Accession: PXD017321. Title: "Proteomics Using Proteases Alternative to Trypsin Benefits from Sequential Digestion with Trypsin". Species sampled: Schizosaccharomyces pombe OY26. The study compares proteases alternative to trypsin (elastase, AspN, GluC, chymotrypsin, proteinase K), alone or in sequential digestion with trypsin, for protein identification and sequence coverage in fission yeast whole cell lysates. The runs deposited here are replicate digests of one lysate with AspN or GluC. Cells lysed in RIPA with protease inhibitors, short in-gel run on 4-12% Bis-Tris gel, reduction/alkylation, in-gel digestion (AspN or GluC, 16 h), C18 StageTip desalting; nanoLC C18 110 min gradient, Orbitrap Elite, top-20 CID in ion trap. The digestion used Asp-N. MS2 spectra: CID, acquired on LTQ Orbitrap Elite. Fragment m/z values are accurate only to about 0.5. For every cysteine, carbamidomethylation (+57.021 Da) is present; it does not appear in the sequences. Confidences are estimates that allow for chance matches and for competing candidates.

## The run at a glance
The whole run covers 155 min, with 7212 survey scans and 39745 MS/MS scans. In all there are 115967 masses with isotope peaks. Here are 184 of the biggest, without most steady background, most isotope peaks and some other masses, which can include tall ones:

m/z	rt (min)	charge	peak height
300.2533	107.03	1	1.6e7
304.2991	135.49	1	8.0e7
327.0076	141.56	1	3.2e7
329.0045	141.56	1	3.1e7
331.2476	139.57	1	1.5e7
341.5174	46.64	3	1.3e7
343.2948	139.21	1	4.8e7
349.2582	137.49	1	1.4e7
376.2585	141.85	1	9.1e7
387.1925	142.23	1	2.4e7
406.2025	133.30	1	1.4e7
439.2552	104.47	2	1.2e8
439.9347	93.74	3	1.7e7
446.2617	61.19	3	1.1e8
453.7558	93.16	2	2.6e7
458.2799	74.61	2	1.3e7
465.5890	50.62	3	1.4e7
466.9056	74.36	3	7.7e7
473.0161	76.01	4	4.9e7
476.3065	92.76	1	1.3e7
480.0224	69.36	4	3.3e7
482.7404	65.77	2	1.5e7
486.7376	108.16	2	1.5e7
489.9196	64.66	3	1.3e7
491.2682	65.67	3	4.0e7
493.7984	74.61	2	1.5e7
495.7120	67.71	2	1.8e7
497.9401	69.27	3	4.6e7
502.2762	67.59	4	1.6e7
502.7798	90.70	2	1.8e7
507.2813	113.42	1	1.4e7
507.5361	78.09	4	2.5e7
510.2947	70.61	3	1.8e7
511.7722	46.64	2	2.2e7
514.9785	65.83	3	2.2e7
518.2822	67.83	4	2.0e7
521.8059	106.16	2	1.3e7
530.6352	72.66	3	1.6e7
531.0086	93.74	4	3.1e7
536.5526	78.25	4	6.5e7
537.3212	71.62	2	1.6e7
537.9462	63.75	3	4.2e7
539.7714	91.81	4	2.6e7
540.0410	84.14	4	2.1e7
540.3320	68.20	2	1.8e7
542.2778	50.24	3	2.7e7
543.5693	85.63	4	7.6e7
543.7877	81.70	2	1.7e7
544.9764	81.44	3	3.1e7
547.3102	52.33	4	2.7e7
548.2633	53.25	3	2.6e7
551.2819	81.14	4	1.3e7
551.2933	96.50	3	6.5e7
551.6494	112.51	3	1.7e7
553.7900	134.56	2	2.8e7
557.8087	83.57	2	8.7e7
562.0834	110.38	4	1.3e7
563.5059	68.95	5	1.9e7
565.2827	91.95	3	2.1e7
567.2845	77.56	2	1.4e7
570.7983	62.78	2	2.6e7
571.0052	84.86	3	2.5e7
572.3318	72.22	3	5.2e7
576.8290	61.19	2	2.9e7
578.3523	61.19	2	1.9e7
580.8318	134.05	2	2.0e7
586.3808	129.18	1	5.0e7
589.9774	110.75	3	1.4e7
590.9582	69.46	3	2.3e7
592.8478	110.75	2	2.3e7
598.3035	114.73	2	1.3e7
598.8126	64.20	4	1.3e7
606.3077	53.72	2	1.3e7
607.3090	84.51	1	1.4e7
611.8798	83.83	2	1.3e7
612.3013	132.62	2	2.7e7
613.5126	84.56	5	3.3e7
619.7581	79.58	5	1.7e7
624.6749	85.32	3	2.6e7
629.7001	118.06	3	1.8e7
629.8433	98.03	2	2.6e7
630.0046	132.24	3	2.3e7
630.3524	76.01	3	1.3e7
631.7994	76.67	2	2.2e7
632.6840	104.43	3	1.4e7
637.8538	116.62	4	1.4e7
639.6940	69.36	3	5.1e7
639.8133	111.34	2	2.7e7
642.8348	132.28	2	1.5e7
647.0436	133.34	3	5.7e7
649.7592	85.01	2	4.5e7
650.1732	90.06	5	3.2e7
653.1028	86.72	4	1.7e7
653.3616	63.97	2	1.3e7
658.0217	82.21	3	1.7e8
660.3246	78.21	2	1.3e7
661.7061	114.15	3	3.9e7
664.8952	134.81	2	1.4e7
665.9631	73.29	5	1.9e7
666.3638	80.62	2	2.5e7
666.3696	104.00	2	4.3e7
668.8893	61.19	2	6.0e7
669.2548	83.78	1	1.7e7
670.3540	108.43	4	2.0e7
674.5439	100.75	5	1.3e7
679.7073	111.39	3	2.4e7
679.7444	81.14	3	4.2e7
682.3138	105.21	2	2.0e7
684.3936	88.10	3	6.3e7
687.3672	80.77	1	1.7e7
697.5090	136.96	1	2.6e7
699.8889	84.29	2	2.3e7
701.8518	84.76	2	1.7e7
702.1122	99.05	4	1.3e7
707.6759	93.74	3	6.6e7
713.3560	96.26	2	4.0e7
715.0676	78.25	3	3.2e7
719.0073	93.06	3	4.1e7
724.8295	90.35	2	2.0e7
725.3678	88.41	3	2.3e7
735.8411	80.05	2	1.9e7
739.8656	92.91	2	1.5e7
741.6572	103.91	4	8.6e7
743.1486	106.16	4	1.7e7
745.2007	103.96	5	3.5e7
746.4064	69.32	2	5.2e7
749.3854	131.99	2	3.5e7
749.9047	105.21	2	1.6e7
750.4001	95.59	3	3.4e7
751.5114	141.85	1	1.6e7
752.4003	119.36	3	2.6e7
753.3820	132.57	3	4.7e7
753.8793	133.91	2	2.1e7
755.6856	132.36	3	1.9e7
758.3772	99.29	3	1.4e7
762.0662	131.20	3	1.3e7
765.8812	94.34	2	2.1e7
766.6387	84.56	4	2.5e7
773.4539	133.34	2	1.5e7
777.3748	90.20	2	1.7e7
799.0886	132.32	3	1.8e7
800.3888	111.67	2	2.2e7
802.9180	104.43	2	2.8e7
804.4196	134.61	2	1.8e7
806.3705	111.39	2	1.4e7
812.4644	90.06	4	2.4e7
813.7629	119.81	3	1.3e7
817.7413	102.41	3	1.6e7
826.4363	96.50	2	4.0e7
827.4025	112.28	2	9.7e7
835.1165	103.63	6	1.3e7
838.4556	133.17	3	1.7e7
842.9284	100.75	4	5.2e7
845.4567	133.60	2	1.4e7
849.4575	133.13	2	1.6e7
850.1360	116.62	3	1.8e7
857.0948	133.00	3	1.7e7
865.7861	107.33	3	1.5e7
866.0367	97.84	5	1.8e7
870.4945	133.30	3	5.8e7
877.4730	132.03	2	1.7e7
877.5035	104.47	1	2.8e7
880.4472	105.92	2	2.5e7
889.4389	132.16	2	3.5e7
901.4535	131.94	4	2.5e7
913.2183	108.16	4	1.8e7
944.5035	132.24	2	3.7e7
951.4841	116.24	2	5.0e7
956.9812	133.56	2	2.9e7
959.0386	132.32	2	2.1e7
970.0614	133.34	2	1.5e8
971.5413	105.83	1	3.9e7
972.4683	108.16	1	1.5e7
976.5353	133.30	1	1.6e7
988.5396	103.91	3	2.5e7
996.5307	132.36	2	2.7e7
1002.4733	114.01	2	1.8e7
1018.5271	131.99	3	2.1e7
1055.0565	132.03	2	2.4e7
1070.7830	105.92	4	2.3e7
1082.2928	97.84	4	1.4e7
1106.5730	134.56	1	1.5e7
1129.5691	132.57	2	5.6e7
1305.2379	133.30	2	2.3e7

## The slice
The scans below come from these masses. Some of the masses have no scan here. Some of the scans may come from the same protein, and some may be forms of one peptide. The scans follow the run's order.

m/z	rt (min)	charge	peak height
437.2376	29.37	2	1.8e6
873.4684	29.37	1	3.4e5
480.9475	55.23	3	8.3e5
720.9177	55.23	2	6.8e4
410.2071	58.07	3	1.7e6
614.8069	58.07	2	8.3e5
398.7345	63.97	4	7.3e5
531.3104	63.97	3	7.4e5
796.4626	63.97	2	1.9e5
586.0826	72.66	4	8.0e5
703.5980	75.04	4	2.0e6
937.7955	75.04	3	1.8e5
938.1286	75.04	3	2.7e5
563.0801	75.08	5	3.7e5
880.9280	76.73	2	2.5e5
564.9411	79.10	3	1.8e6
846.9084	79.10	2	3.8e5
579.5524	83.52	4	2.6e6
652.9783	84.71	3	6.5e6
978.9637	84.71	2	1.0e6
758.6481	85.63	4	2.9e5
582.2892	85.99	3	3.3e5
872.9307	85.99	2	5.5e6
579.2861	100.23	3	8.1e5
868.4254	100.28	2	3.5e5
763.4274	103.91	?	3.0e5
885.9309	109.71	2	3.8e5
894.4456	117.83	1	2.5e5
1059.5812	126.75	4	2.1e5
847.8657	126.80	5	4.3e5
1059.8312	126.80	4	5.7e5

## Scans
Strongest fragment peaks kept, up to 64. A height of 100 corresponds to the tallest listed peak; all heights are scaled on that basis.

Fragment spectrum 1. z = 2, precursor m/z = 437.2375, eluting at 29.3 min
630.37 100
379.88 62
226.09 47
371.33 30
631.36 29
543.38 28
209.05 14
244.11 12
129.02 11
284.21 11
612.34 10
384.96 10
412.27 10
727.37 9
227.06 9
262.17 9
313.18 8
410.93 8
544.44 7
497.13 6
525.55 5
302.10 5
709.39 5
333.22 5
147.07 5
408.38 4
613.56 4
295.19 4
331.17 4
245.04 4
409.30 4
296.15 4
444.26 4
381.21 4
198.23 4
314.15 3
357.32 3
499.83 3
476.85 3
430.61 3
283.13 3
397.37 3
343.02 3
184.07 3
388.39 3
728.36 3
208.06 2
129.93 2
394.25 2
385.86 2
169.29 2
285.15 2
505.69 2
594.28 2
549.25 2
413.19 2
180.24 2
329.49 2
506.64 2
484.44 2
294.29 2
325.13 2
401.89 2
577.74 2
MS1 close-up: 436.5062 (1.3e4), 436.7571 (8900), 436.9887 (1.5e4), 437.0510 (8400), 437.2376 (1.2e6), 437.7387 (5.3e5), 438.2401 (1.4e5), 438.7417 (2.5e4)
Best hit: DKSLPADK [99%]
Protein: 6-phosphogluconate dehydrogenase, decarboxylating (SPBC660.16, P78812)
Explained peaks:
mz,ion
630.37,y6
379.88,y7++
226.09,b2-H2O
631.36,y6 13C
543.38,y5
244.11,b2
129.02,y1-H2O
612.34,b6
412.27,y4-H2O
727.37,b7
262.17,y2
313.18,b3-H2O
544.44,y5 13C
709.39,b7-H2O
333.22,y3
147.07,y1
331.17,b3
444.26,b4
728.36,b7 13C
594.28,b6-H2O

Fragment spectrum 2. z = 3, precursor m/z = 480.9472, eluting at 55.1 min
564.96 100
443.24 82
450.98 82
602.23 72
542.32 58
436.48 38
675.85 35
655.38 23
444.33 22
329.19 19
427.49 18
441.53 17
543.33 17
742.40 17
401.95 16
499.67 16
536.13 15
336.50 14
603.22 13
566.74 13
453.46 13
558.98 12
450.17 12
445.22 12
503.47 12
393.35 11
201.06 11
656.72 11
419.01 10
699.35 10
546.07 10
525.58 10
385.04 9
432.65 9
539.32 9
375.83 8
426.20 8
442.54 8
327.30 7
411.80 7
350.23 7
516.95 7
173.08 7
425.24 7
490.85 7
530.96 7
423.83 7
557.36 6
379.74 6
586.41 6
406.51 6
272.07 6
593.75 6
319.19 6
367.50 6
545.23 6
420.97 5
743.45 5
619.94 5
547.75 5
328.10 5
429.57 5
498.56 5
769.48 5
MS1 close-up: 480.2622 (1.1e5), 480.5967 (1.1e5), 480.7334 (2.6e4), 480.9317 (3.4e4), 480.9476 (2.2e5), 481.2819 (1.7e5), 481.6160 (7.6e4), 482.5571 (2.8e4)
Best hit: DRKVSLSLVNGPR [99%]
Protein: Fatty acid synthase subunit beta (fas1, Q9UUG0)
Explained peaks:
mz,ion
443.24,y4
542.32,y5
655.38,y6
444.33,y4 13C
329.19,y3
543.33,y5 13C
742.40,y7
499.67,b9++
450.17,b8++
699.35,b6
426.20,y4-NH3
350.23,b6++
425.24,y4-H2O
586.41,b5
743.45,y7 13C

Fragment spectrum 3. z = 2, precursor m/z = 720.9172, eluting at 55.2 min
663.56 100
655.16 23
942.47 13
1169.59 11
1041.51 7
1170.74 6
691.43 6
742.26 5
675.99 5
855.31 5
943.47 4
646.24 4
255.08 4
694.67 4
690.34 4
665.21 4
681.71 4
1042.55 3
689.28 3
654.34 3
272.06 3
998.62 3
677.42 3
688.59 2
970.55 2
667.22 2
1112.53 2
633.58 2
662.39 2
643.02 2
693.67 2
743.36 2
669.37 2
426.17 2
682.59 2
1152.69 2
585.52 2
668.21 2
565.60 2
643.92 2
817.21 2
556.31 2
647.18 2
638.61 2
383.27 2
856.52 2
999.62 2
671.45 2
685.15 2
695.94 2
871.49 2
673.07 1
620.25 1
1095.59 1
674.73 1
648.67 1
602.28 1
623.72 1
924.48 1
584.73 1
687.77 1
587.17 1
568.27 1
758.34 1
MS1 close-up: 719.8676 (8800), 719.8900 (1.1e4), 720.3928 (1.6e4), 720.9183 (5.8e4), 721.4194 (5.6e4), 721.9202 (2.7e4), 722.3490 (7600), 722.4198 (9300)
Best hit: DRKVSLSLVNGPR [99%]
Protein: Fatty acid synthase subunit beta (fas1, Q9UUG0)
Explained peaks:
mz,ion
663.56,y12++
655.16,y6
942.47,y9
1169.59,y11 or b11
1041.51,y10
742.26,y7
855.31,y8
943.47,y9 13C
1042.55,y10 13C
654.34,y12-H2O++
998.62,b9
970.55,a9
1112.53,b10
743.36,y7 13C
999.62,b9 13C

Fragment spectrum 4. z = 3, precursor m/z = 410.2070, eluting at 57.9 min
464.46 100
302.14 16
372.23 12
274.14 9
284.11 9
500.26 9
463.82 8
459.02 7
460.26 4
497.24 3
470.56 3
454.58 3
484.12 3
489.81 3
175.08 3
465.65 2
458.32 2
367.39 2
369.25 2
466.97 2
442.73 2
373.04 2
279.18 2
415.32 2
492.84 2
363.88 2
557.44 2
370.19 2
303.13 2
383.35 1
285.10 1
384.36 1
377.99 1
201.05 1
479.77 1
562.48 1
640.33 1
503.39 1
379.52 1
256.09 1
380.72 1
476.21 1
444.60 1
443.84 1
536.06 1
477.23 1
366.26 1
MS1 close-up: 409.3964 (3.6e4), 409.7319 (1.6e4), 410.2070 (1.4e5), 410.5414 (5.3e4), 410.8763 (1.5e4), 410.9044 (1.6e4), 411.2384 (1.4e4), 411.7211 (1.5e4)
Best hit: DWLAGERPER [99%]
Protein: Fatty acid synthase subunit beta (fas1, Q9UUG0)
Explained peaks:
mz,ion
464.46,y8++
302.14,b2
372.23,y6++ or y9+++
274.14,a2
284.11,b2-H2O
175.08,y1
458.32,a4

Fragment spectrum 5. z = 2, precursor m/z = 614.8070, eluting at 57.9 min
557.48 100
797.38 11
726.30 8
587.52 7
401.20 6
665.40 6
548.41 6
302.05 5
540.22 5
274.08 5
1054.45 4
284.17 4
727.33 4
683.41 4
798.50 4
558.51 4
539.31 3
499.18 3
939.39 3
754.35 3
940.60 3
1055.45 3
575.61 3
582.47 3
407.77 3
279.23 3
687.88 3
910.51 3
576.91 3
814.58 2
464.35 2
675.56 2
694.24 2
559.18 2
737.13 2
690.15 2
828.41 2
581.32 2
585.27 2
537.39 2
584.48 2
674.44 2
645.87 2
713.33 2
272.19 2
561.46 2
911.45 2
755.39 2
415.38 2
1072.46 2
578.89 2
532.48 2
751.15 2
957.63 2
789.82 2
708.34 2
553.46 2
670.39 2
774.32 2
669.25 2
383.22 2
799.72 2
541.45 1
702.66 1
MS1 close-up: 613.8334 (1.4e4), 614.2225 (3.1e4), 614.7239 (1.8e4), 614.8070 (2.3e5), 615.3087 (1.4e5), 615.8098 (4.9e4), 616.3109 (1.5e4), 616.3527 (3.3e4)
Best hit: DWLAGERPER [99%]
Protein: Fatty acid synthase subunit beta (fas1, Q9UUG0)
Explained peaks:
mz,ion
557.48,y4 or y9++
797.38,y7-NH3
726.30,y6-NH3
401.20,y3
302.05,b2
540.22,y4-NH3
274.08,a2
1054.45,b9
284.17,b2-H2O
727.33,y6-NH3 13C
798.50,y7-NH3 13C
539.31,y4-H2O
1055.45,b9 13C
407.77,y7++
910.51,y8-NH3
464.35,y8++
828.41,b7

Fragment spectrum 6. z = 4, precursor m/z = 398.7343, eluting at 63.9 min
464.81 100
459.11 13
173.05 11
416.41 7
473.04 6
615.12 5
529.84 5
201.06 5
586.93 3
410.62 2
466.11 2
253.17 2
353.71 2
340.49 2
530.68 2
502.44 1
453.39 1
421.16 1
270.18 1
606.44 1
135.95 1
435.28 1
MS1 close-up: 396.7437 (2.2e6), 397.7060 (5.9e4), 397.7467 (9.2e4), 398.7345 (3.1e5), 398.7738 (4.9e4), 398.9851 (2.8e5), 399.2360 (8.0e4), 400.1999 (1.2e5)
Best hit: SLYGLNLSLRKEKA [99%]
Protein: Fatty acid synthase subunit beta (fas1, Q9UUG0)
Explained peaks:
mz,ion
464.81,y12+++
459.11,b12+++ or y12-NH3+++
173.05,a2
473.04,y8++
529.84,y9++

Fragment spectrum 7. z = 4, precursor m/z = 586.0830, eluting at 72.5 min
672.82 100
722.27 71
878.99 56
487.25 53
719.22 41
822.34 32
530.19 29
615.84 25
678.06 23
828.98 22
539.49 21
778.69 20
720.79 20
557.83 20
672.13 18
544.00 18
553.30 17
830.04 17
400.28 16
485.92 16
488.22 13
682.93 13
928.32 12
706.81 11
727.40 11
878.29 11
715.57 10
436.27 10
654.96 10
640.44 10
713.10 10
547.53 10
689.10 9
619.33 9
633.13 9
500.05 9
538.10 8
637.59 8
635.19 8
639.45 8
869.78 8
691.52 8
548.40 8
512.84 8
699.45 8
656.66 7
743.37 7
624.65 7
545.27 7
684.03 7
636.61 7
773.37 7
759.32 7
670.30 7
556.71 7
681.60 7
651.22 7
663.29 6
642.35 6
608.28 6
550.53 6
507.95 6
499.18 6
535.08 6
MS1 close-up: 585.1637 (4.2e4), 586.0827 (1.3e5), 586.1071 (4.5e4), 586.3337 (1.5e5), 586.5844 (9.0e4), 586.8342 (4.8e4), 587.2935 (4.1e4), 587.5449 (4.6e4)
Best hit: DRKVSLSLVNGPRSFVVSGPAR [99%]
Protein: Fatty acid synthase subunit beta (fas1, Q9UUG0)
Explained peaks:
mz,ion
672.82,y13++
722.27,y14++
878.99,y17++ or b16++
487.25,y5
822.34,y16++
828.98,b15++
778.69,y15++
400.28,y4 or b3
488.22,y5 13C
928.32,b17++
500.05,b9++
699.45,b6

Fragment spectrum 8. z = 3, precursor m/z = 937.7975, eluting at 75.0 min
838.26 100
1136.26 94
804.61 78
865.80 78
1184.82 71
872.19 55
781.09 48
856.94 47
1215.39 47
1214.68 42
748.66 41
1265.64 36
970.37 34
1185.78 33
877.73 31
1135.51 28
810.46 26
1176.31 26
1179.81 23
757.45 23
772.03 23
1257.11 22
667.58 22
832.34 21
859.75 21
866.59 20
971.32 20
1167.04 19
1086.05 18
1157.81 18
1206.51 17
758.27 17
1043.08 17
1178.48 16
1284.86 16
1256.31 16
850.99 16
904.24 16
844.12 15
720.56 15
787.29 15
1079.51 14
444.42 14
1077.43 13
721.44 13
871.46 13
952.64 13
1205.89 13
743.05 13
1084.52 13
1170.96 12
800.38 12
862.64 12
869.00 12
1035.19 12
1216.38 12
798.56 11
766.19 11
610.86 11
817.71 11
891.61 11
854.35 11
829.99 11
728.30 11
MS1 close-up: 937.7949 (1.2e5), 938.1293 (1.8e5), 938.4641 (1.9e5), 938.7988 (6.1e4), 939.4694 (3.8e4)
Best hit: DKSLPADKDIHINWTGHGGNISATTY [90%]
Protein: 6-phosphogluconate dehydrogenase, decarboxylating (SPBC660.16, P78812)
Explained peaks:
mz,ion
1136.26,y21++
1184.82,y22++
856.94,y24+++
1214.68,b23++
970.37,b9
877.73,b25+++
1135.51,b21++
667.58,b12++
971.32,b9 13C
1043.08,y19++
1178.48,y12
1284.86,y24++
1256.31,b24-H2O++
1079.51,b20++
444.42,b4
1077.43,y11
610.86,b11++
817.71,b14++

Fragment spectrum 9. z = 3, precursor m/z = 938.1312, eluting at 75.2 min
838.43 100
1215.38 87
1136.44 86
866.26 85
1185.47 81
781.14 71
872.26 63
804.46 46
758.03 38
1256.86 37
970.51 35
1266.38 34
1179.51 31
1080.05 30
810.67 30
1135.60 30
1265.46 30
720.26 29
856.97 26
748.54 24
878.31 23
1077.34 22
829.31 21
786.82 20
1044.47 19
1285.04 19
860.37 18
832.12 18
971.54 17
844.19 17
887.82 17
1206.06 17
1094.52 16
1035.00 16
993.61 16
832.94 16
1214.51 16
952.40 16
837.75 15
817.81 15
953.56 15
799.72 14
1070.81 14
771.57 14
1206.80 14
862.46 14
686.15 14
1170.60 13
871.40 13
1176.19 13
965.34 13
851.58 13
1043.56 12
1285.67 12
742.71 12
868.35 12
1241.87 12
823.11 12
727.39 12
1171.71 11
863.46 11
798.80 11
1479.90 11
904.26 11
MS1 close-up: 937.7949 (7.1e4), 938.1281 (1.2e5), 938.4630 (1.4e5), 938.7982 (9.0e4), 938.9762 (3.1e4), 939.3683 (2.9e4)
Against scan 8, this peptide measures about 1.00 Da heavier. The peaks in common include scan 8's b9, b14++, y11, y19++ and y24++.
Best hit: DKSLPADKDIHIN[Deamidated]WTGHGGNISATTY [50%]; alternatively DKSLPADKDIHINWTGHGGNISATTY selected as M+1 [30%]; alternatively DKSLPADKDIHINWTGHGGN[Deamidated]ISATTY [10%]
Deamidation and a 13C precursor both add about 1 Da.
Protein: 6-phosphogluconate dehydrogenase, decarboxylating (SPBC660.16, P78812)
Explained peaks (best match):
mz,ion
1215.38,b23++
1136.44,y21++ or b21++
1185.47,y22++
758.03,b21+++ or y21+++
1256.86,b24-H2O++
970.51,b9
1179.51,b22++
810.67,b23+++
1077.34,y11
1285.04,y24++
971.54,b9 13C
952.40,b9-H2O
817.81,b14++
965.34,b17++
1043.56,y19++
868.35,b15++
1241.87,y23++
727.39,b7

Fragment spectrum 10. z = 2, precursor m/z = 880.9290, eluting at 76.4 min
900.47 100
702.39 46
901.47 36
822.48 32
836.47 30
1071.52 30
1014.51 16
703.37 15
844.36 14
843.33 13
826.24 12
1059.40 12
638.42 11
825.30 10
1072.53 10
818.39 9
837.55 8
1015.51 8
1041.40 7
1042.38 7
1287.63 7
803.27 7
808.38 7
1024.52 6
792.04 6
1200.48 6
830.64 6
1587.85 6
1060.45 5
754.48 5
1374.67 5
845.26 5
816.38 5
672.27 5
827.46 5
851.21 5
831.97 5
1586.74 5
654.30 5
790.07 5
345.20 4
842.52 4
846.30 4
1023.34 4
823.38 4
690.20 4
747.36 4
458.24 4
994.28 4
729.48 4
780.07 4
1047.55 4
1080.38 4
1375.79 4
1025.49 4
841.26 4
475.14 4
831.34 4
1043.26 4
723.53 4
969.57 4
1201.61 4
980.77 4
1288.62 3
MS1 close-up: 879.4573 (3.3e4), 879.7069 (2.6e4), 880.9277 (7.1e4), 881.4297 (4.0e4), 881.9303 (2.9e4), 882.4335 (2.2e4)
Best hit: DSLASSEGNPTPM[Oxidation]LAVR [99%]
Protein: Fatty acid synthase subunit beta (fas1, Q9UUG0)
Explained peaks:
mz,ion
900.47,y8
702.39,y6
901.47,y8 13C
1071.52,y10
1014.51,y9
703.37,y6 13C
844.36,b9-NH3
843.33,b9-H2O
1059.40,b11
1072.53,y10 13C
1015.51,y9 13C
1041.40,b11-H2O
1287.63,y12
803.27,y7
1200.48,y11
1587.85,b16 13C
1060.45,b11 13C
1374.67,y13
845.26,b9-NH3 13C
672.27,b7-H2O
1586.74,b16
345.20,y3
690.20,b7
747.36,b8
458.24,y4
780.07,y15++
1375.79,y13 13C
723.53,y14++
1201.61,y11 13C
1288.62,y12 13C

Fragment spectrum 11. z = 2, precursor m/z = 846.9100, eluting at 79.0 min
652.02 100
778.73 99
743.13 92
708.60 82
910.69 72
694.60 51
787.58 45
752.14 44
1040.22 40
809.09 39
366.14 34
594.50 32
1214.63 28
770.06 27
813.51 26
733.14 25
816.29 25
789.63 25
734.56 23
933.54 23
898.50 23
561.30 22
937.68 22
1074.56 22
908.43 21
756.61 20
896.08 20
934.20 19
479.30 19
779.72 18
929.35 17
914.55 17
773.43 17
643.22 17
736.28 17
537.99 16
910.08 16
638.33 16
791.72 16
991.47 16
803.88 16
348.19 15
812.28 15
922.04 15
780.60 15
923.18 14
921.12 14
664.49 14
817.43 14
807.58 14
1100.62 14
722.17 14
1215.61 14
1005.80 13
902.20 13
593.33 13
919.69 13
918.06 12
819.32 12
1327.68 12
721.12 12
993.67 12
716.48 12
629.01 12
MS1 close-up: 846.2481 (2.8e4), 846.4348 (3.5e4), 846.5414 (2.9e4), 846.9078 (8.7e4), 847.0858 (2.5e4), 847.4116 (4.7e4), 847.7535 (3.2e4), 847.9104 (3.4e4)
Best hit: DIHINWTGHGGNISAT [99%]
Protein: 6-phosphogluconate dehydrogenase, decarboxylating (SPBC660.16, P78812)
Explained peaks:
mz,ion
652.02,b12++
708.60,b13++
787.58,b15++
752.14,b14++
366.14,b3
1214.63,y12
813.51,y9
733.14,y14++
789.63,y15++
937.68,b8
1074.56,b9
756.61,y8
479.30,b4
914.55,y10
348.19,b3-H2O
664.49,y13++
1100.62,y11
1215.61,y12 13C
593.33,b5
1327.68,y13

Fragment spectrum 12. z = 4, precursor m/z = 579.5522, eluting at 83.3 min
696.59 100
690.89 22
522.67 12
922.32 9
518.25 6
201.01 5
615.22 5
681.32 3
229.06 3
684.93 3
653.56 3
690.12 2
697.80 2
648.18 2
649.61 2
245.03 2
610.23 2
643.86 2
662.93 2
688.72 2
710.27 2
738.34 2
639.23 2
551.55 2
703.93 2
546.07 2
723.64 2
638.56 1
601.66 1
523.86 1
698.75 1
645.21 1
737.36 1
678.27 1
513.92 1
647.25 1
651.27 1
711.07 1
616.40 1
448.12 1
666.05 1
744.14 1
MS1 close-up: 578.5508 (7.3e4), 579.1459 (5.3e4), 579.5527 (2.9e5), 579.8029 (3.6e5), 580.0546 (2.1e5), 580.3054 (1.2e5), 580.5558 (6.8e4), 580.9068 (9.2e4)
Best hit: DLPIETLNKHIETTNTHLPE [90%]
Protein: Fatty acid synthase subunit beta (fas1, Q9UUG0)
Explained peaks:
mz,ion
696.59,y18+++
201.01,a2
229.06,b2
653.56,b17+++
245.03,y2

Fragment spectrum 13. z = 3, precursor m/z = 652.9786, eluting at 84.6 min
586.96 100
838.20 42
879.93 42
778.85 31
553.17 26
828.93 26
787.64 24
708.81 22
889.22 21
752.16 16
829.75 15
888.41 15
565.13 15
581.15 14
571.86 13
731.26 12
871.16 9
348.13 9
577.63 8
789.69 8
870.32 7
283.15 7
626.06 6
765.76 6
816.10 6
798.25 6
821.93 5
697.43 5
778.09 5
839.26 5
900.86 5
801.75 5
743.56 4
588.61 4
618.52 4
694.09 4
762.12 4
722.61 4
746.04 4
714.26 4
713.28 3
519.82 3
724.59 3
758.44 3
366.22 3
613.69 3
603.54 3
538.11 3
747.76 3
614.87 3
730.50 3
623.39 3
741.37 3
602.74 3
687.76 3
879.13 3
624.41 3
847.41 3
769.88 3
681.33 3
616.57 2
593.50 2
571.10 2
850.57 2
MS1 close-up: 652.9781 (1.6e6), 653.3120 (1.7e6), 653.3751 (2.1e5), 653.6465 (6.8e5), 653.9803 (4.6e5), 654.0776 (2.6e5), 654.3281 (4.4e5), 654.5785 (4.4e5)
Best hit: DIHINWTGHGGNISATTY [99%]
Protein: 6-phosphogluconate dehydrogenase, decarboxylating (SPBC660.16, P78812)
Explained peaks:
mz,ion
838.20,b16++
778.85,b15-H2O++ or b15-NH3++
828.93,b16-H2O++
787.64,b15++ or y15-H2O++
708.81,b13++
752.16,b14++
888.41,b17++
348.13,b3-H2O
283.15,y2

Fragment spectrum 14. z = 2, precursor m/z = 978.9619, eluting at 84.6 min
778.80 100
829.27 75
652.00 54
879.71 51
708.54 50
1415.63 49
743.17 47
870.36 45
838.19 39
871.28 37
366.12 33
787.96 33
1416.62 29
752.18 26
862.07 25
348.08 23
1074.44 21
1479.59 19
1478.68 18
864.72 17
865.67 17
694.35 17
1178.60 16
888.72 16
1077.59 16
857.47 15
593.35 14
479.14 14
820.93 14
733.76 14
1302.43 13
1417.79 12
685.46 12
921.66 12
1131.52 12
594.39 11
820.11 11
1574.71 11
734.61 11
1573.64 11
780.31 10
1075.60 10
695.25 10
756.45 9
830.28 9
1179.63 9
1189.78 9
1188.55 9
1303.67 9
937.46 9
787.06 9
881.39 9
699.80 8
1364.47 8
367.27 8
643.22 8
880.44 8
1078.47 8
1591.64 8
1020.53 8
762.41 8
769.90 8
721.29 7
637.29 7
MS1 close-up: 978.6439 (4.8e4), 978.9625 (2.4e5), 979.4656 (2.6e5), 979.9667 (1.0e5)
Compared with scan 11, this peptide measures about 264.10 Da heavier. The peaks in common include scan 11's b3, b4, b5, b8, b9, b12++ and b13++. Moved by the same mass: that scan's y8 to 1020.53 (y10 here), y9 to 1077.59 (y11 here), y10 to 1178.60 (y12 here), y11 to 1364.47 (y13 here), y12 to 1478.68 (y14 here).
Best hit: DIHINWTGHGGNISATTY [99%]
Protein: 6-phosphogluconate dehydrogenase, decarboxylating (SPBC660.16, P78812)
Explained peaks:
mz,ion
652.00,b12++
708.54,b13++
1415.63,b13
838.19,b16++
366.12,b3
1416.62,b13 13C
348.08,b3-H2O
1074.44,b9
1479.59,y14 13C
1478.68,y14
1178.60,y12
1077.59,y11
593.35,b5
479.14,b4
1302.43,b12
921.66,y17++
1131.52,b10
1573.64,b15
1075.60,b9 13C
1179.63,y12 13C
1188.55,b11
937.46,b8
1364.47,y13
367.27,b3 13C
880.44,b7
1078.47,y11 13C
1591.64,y15
1020.53,y10
762.41,b6-NH3
637.29,y6-H2O

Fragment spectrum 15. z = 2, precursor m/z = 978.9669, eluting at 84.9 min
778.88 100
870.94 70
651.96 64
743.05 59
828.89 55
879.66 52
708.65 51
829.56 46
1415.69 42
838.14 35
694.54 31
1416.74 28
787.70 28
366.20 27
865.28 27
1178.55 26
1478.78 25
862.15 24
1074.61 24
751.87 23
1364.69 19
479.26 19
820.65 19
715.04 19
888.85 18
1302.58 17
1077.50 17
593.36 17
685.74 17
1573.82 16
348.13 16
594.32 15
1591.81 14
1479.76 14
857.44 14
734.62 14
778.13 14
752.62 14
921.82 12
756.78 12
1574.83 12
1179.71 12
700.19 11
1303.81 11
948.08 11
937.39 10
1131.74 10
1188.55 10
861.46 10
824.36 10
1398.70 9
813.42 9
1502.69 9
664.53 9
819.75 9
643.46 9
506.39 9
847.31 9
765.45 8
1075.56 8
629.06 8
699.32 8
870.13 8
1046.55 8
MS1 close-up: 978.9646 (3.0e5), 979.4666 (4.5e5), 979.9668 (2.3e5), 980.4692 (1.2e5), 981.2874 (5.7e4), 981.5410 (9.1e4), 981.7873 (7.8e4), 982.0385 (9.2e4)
The same neutral mass as scan 13, in a different charge state and at about the same time. The peaks in common include scan 13's b13++, b14++ and b16++.
Best hit: DIHINWTGHGGNISATTY [99%]
Protein: 6-phosphogluconate dehydrogenase, decarboxylating (SPBC660.16, P78812)
Explained peaks:
mz,ion
651.96,b12++
708.65,b13++
1415.69,b13
838.14,b16++
1416.74,b13 13C
366.20,b3
1178.55,y12
1478.78,y14
1074.61,b9
751.87,b14++
1364.69,y13
479.26,b4
1302.58,b12
1077.50,y11
593.36,b5
1573.82,b15
348.13,b3-H2O
1591.81,y15
1479.76,y14 13C
1574.83,b15 13C
1179.71,y12 13C
937.39,b8
1188.55,b11
1398.70,b13-NH3
1502.69,b14
1075.56,b9 13C
1046.55,a9

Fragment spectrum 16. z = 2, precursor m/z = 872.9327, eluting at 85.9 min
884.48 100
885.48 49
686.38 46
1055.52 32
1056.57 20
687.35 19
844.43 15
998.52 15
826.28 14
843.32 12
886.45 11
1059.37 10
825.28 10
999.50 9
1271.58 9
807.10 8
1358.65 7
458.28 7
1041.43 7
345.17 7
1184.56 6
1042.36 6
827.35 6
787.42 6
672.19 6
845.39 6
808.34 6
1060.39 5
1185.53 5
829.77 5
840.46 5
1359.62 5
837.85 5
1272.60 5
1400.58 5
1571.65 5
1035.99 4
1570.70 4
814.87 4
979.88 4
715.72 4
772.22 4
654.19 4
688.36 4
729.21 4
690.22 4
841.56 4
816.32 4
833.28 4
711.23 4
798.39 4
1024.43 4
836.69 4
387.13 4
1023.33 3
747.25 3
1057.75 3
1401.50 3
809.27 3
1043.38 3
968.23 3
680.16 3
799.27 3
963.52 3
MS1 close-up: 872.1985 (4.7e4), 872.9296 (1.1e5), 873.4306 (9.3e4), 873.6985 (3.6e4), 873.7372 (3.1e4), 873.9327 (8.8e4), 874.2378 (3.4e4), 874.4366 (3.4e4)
Relative to scan 10, this peptide measures about 15.99 Da lighter. The peaks in common include that scan's b7, b8, b11, y3 and y4. Shifted by that mass: scan 10's b16 to 1570.70, y6 to 686.38, y7 to 787.42, y8 to 884.48, y9 to 998.52.
Best hit: DSLASSEGNPTPMLAVR [99%]
Protein: Fatty acid synthase subunit beta (fas1, Q9UUG0)
Explained peaks:
mz,ion
884.48,y8
885.48,y8 13C
686.38,y6
1055.52,y10
1056.57,y10 13C
687.35,y6 13C
844.43,b9-NH3
998.52,y9
843.32,b9-H2O
1059.37,b11
999.50,y9 13C
1271.58,y12
1358.65,y13
458.28,y4
1041.43,b11-H2O
345.17,y3
1184.56,y11
787.42,y7
672.19,b7-H2O
845.39,b9-NH3 13C
1060.39,b11 13C
1185.53,y11 13C
1359.62,y13 13C
1272.60,y12 13C
1400.58,b14
1571.65,b16 13C
1570.70,b16
729.21,b8-H2O
690.22,b7
387.13,b4
747.25,b8
1401.50,b14 13C

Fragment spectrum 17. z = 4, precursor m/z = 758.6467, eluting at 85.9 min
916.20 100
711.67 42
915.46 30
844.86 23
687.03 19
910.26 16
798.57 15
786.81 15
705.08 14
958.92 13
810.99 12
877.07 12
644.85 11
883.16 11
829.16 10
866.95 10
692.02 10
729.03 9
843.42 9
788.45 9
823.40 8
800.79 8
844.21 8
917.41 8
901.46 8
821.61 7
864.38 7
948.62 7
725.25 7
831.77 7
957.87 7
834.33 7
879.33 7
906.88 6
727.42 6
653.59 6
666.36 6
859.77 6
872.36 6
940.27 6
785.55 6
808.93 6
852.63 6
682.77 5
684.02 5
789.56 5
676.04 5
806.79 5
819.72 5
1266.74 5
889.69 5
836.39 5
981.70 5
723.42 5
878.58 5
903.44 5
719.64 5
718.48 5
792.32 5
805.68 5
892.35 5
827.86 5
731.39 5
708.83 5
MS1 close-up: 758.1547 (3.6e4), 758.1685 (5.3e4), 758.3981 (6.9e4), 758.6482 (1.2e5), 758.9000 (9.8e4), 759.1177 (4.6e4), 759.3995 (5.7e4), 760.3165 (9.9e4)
Best hit: no reliable match

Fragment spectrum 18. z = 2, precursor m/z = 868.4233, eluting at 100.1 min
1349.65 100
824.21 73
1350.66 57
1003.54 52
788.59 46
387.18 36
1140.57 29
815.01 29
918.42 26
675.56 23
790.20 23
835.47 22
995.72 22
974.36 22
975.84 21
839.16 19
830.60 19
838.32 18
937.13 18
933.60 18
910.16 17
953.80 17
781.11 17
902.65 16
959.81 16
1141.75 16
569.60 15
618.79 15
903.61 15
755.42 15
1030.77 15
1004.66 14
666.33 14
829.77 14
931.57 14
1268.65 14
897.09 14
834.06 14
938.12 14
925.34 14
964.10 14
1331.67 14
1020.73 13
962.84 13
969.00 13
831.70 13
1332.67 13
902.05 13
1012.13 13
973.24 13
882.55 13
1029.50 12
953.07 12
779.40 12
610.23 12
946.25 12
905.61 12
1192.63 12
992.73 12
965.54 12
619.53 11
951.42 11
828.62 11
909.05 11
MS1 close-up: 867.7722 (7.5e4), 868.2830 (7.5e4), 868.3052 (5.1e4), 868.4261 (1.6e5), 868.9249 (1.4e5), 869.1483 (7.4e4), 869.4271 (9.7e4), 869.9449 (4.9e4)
Best hit: [Acetyl]-DYFGAHTFRVLPEAA [85%]
Protein: 6-phosphogluconate dehydrogenase, decarboxylating (SPBC660.16, P78812)
Explained peaks:
mz,ion
1349.65,b11
824.21,b14++
1350.66,b11 13C
1003.54,y9
788.59,b13++
387.18,y4
1140.57,y10
1141.75,y10 13C
755.42,y7
1004.66,y9 13C
1268.65,y12
1331.67,b11-H2O

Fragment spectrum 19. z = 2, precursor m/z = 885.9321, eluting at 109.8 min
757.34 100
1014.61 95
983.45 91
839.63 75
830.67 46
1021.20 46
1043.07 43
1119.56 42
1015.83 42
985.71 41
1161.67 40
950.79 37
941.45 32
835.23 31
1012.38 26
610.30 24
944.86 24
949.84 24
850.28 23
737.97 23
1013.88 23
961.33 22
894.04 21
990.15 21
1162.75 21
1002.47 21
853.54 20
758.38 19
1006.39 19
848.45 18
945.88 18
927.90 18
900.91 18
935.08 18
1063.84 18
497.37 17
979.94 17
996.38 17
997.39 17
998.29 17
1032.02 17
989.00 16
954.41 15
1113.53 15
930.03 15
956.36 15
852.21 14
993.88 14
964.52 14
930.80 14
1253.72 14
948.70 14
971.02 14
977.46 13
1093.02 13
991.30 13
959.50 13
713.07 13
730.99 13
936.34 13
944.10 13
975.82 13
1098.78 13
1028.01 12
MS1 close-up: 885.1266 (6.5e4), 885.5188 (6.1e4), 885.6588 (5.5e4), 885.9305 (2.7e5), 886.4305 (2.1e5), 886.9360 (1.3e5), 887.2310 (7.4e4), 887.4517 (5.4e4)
Best hit: DESSVKLAAIFGGQGYE [90%]
Protein: Fatty acid synthase subunit beta (fas1, Q9UUG0)
Explained peaks:
mz,ion
757.34,y7
1014.61,b10
1161.67,b11
941.45,y9
1012.38,y10
610.30,y6
1162.75,b11 13C
758.38,y7 13C
1253.72,y12

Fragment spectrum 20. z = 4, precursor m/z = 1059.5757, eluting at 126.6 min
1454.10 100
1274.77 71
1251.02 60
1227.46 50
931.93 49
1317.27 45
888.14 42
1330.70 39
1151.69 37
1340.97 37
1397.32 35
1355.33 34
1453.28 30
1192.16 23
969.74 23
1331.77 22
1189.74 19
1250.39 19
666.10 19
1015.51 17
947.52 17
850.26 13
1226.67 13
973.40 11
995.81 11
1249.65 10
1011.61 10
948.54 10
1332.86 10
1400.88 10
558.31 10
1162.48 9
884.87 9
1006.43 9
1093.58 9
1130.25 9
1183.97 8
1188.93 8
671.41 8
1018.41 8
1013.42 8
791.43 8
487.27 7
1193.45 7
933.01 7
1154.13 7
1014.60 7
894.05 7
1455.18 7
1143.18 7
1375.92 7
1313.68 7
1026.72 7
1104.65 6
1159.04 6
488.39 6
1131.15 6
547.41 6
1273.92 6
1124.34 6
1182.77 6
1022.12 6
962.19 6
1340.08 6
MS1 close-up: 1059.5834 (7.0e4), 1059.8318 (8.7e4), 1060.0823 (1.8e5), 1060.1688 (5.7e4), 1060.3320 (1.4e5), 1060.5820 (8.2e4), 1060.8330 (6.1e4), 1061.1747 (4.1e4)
Best hit: VEAEQVHQSLRSLVLSYAHFSPSILIPASQYLLAAQLR [90%]
Protein: Fatty acid synthase subunit beta (fas1, Q9UUG0)
Explained peaks:
mz,ion
1227.46,y33+++
931.93,b25+++
1330.70,y12
1151.69,b31+++
1453.28,b26++
1331.77,y12 13C
1250.39,b34+++
666.10,y12++
947.52,y8
1226.67,b33+++
1249.65,a11
948.54,y8 13C
558.31,y5
1162.48,y10
1006.43,b18++
1093.58,a10
671.41,y6
487.27,y4
1313.68,y12-NH3
1273.92,y23++
1182.77,b21-H2O++

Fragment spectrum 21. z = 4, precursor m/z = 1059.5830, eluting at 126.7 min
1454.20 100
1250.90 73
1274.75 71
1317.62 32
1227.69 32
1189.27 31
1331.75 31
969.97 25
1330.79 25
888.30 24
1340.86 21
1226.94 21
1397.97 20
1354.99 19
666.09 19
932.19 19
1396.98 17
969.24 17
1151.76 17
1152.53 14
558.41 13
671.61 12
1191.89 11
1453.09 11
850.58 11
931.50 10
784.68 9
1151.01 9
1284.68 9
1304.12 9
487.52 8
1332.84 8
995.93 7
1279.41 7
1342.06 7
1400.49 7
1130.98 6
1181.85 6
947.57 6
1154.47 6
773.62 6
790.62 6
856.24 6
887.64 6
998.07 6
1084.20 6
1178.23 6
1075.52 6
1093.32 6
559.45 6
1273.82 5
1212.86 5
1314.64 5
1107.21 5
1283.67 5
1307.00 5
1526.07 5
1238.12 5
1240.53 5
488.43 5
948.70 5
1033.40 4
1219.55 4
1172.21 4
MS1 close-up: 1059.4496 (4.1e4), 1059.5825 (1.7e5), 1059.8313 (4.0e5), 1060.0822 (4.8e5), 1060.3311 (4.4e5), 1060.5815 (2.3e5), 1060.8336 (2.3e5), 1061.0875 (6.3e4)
Same precursor as scan 20 and at about the same time. Recurring here: that scan's b33+++, y4, y5, y6, y8, y12, y12++ and y23++.
Best hit: VEAEQVHQSLRSLVLSYAHFSPSILIPASQYLLAAQLR [90%]
Protein: Fatty acid synthase subunit beta (fas1, Q9UUG0)
Explained peaks:
mz,ion
1189.27,b32+++
1330.79,y12
1226.94,b33+++
666.09,y12++
1396.98,b25++
969.24,b26+++
1151.76,b31+++
558.41,y5
671.61,y6
1191.89,b21++
1453.09,b26++
784.68,y7
487.52,y4
947.57,y8
1075.52,y9
559.45,y5 13C
1273.82,y23++
1283.67,b23++
1240.53,b22++
948.70,y8 13C

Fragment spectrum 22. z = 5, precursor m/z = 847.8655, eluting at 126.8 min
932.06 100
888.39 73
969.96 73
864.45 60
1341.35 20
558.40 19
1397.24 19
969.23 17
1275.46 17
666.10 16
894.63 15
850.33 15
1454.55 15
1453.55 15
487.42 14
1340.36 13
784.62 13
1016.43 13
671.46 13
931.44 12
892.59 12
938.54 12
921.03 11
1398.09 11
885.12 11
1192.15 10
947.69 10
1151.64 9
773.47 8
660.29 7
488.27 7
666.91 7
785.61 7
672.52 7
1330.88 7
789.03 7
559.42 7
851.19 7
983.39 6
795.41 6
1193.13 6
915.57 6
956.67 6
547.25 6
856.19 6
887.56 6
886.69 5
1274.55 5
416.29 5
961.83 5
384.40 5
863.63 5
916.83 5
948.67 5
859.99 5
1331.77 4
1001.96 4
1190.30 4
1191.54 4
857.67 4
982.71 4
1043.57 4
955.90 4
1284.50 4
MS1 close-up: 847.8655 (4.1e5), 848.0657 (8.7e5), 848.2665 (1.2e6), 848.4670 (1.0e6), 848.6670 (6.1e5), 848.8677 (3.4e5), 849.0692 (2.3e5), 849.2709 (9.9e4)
The same neutral mass as scan 21, in a different charge state and at about the same time. Shared peaks include that scan's b31+++, y4, y5, y6, y7, y8, y12 and y12++.
Best hit: VEAEQVHQSLRSLVLSYAHFSPSILIPASQYLLAAQLR [90%]
Protein: Fatty acid synthase subunit beta (fas1, Q9UUG0)
Explained peaks:
mz,ion
558.40,y5
666.10,y12++
1453.55,b26++
487.42,y4
1340.36,b24++
784.62,y7
671.46,y6
947.69,y8
1151.64,b31+++
785.61,y7 13C
672.52,y6 13C
1330.88,y12
559.42,y5 13C
416.29,y3
948.67,y8 13C
1331.77,y12 13C

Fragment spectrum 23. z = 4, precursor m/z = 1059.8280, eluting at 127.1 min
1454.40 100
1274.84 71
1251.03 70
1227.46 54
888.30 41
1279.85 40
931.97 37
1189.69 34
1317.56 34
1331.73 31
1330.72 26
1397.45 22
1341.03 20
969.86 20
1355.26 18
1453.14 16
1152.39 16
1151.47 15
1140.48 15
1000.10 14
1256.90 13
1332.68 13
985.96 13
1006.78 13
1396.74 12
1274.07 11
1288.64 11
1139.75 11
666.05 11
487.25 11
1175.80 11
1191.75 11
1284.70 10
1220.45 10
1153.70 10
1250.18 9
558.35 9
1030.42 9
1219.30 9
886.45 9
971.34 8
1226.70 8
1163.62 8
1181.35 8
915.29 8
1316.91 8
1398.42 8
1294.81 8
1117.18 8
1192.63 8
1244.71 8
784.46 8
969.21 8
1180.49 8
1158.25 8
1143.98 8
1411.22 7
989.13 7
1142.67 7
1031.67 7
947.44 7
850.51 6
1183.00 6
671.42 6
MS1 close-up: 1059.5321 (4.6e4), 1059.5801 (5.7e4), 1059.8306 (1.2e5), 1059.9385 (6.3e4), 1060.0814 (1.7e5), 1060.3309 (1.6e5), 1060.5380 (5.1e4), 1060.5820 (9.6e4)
Compared with scan 21, this peptide measures about 0.98 Da heavier. The peaks in common include scan 21's b26+++, b32+++, y4, y5, y6, y7, y8 and y23++.
Best hit: VEAEQVHQSLRSLVLSYAHFSPSILIPASQ[Deamidated]YLLAAQLR [70%]; alternatively VEAEQVHQSLRSLVLSYAHFSPSILIPASQYLLAAQLR selected as M+1 [10%]
Protein: Fatty acid synthase subunit beta (fas1, Q9UUG0), if the peptide is right
Explained peaks (best match):
mz,ion
1251.03,b34+++
1227.46,y33+++ or b33+++
931.97,b25+++
1189.69,b32+++
1331.73,y12
1330.72,y24++
1453.14,b26++
1332.68,y12 13C
1396.74,b25++
1274.07,y23++
487.25,y4
1191.75,b21++
558.35,y5
1163.62,y10
784.46,y7
969.21,b26+++
947.44,y8
671.42,y6

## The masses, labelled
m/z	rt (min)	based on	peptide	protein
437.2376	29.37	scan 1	DKSLPADK	SPBC660.16
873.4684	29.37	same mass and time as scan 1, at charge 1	DKSLPADK	SPBC660.16
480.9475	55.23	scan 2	DRKVSLSLVNGPR	fas1
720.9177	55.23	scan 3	DRKVSLSLVNGPR	fas1
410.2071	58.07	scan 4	DWLAGERPER	fas1
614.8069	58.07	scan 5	DWLAGERPER	fas1
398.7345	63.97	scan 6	SLYGLNLSLRKEKA	fas1
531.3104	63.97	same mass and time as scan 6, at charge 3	SLYGLNLSLRKEKA	fas1
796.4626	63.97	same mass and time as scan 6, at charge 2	SLYGLNLSLRKEKA	fas1
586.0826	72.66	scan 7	DRKVSLSLVNGPRSFVVSGPAR	fas1
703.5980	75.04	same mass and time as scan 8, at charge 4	DKSLPADKDIHINWTGHGGNISATTY	SPBC660.16
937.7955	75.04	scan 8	DKSLPADKDIHINWTGHGGNISATTY	SPBC660.16
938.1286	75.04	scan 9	DKSLPADKDIHIN[Deamidated]WTGHGGNISATTY (uncertain)	SPBC660.16
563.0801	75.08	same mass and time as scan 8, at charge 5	DKSLPADKDIHINWTGHGGNISATTY	SPBC660.16
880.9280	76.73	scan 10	DSLASSEGNPTPM[Oxidation]LAVR	fas1
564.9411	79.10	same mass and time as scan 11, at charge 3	DIHINWTGHGGNISAT	SPBC660.16
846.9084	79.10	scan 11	DIHINWTGHGGNISAT	SPBC660.16
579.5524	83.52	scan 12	DLPIETLNKHIETTNTHLPE	fas1
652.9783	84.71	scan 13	DIHINWTGHGGNISATTY	SPBC660.16
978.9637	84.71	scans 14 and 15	DIHINWTGHGGNISATTY	SPBC660.16
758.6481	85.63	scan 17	unlabelled	-
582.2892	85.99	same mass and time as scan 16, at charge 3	DSLASSEGNPTPMLAVR	fas1
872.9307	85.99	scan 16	DSLASSEGNPTPMLAVR	fas1
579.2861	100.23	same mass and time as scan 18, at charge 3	[Acetyl]-DYFGAHTFRVLPEAA	SPBC660.16
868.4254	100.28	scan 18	[Acetyl]-DYFGAHTFRVLPEAA	SPBC660.16
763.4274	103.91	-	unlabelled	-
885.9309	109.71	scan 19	DESSVKLAAIFGGQGYE	fas1
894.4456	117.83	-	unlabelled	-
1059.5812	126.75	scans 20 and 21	VEAEQVHQSLRSLVLSYAHFSPSILIPASQYLLAAQLR	fas1
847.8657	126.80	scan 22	VEAEQVHQSLRSLVLSYAHFSPSILIPASQYLLAAQLR	fas1
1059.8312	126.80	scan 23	VEAEQVHQSLRSLVLSYAHFSPSILIPASQ[Deamidated]YLLAAQLR (uncertain)	fas1, if the peptide is right

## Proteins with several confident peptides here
- Scans 1, 8, 9, 11, 13, 14, 15 and 18: 5 peptides of 6-phosphogluconate dehydrogenase, decarboxylating (SPBC660.16, P78812). These scans cover residues 450-490 of its 492 residues.
- Scans 2, 3, 4, 5, 6, 7, 10, 12, 16, 19, 20, 21 and 22: 8 peptides of Fatty acid synthase subunit beta (fas1, Q9UUG0). These scans cover residues 2-39, 150-166, 215-224 and 322-394 of its 2073 residues. Scan 23 may belong here too.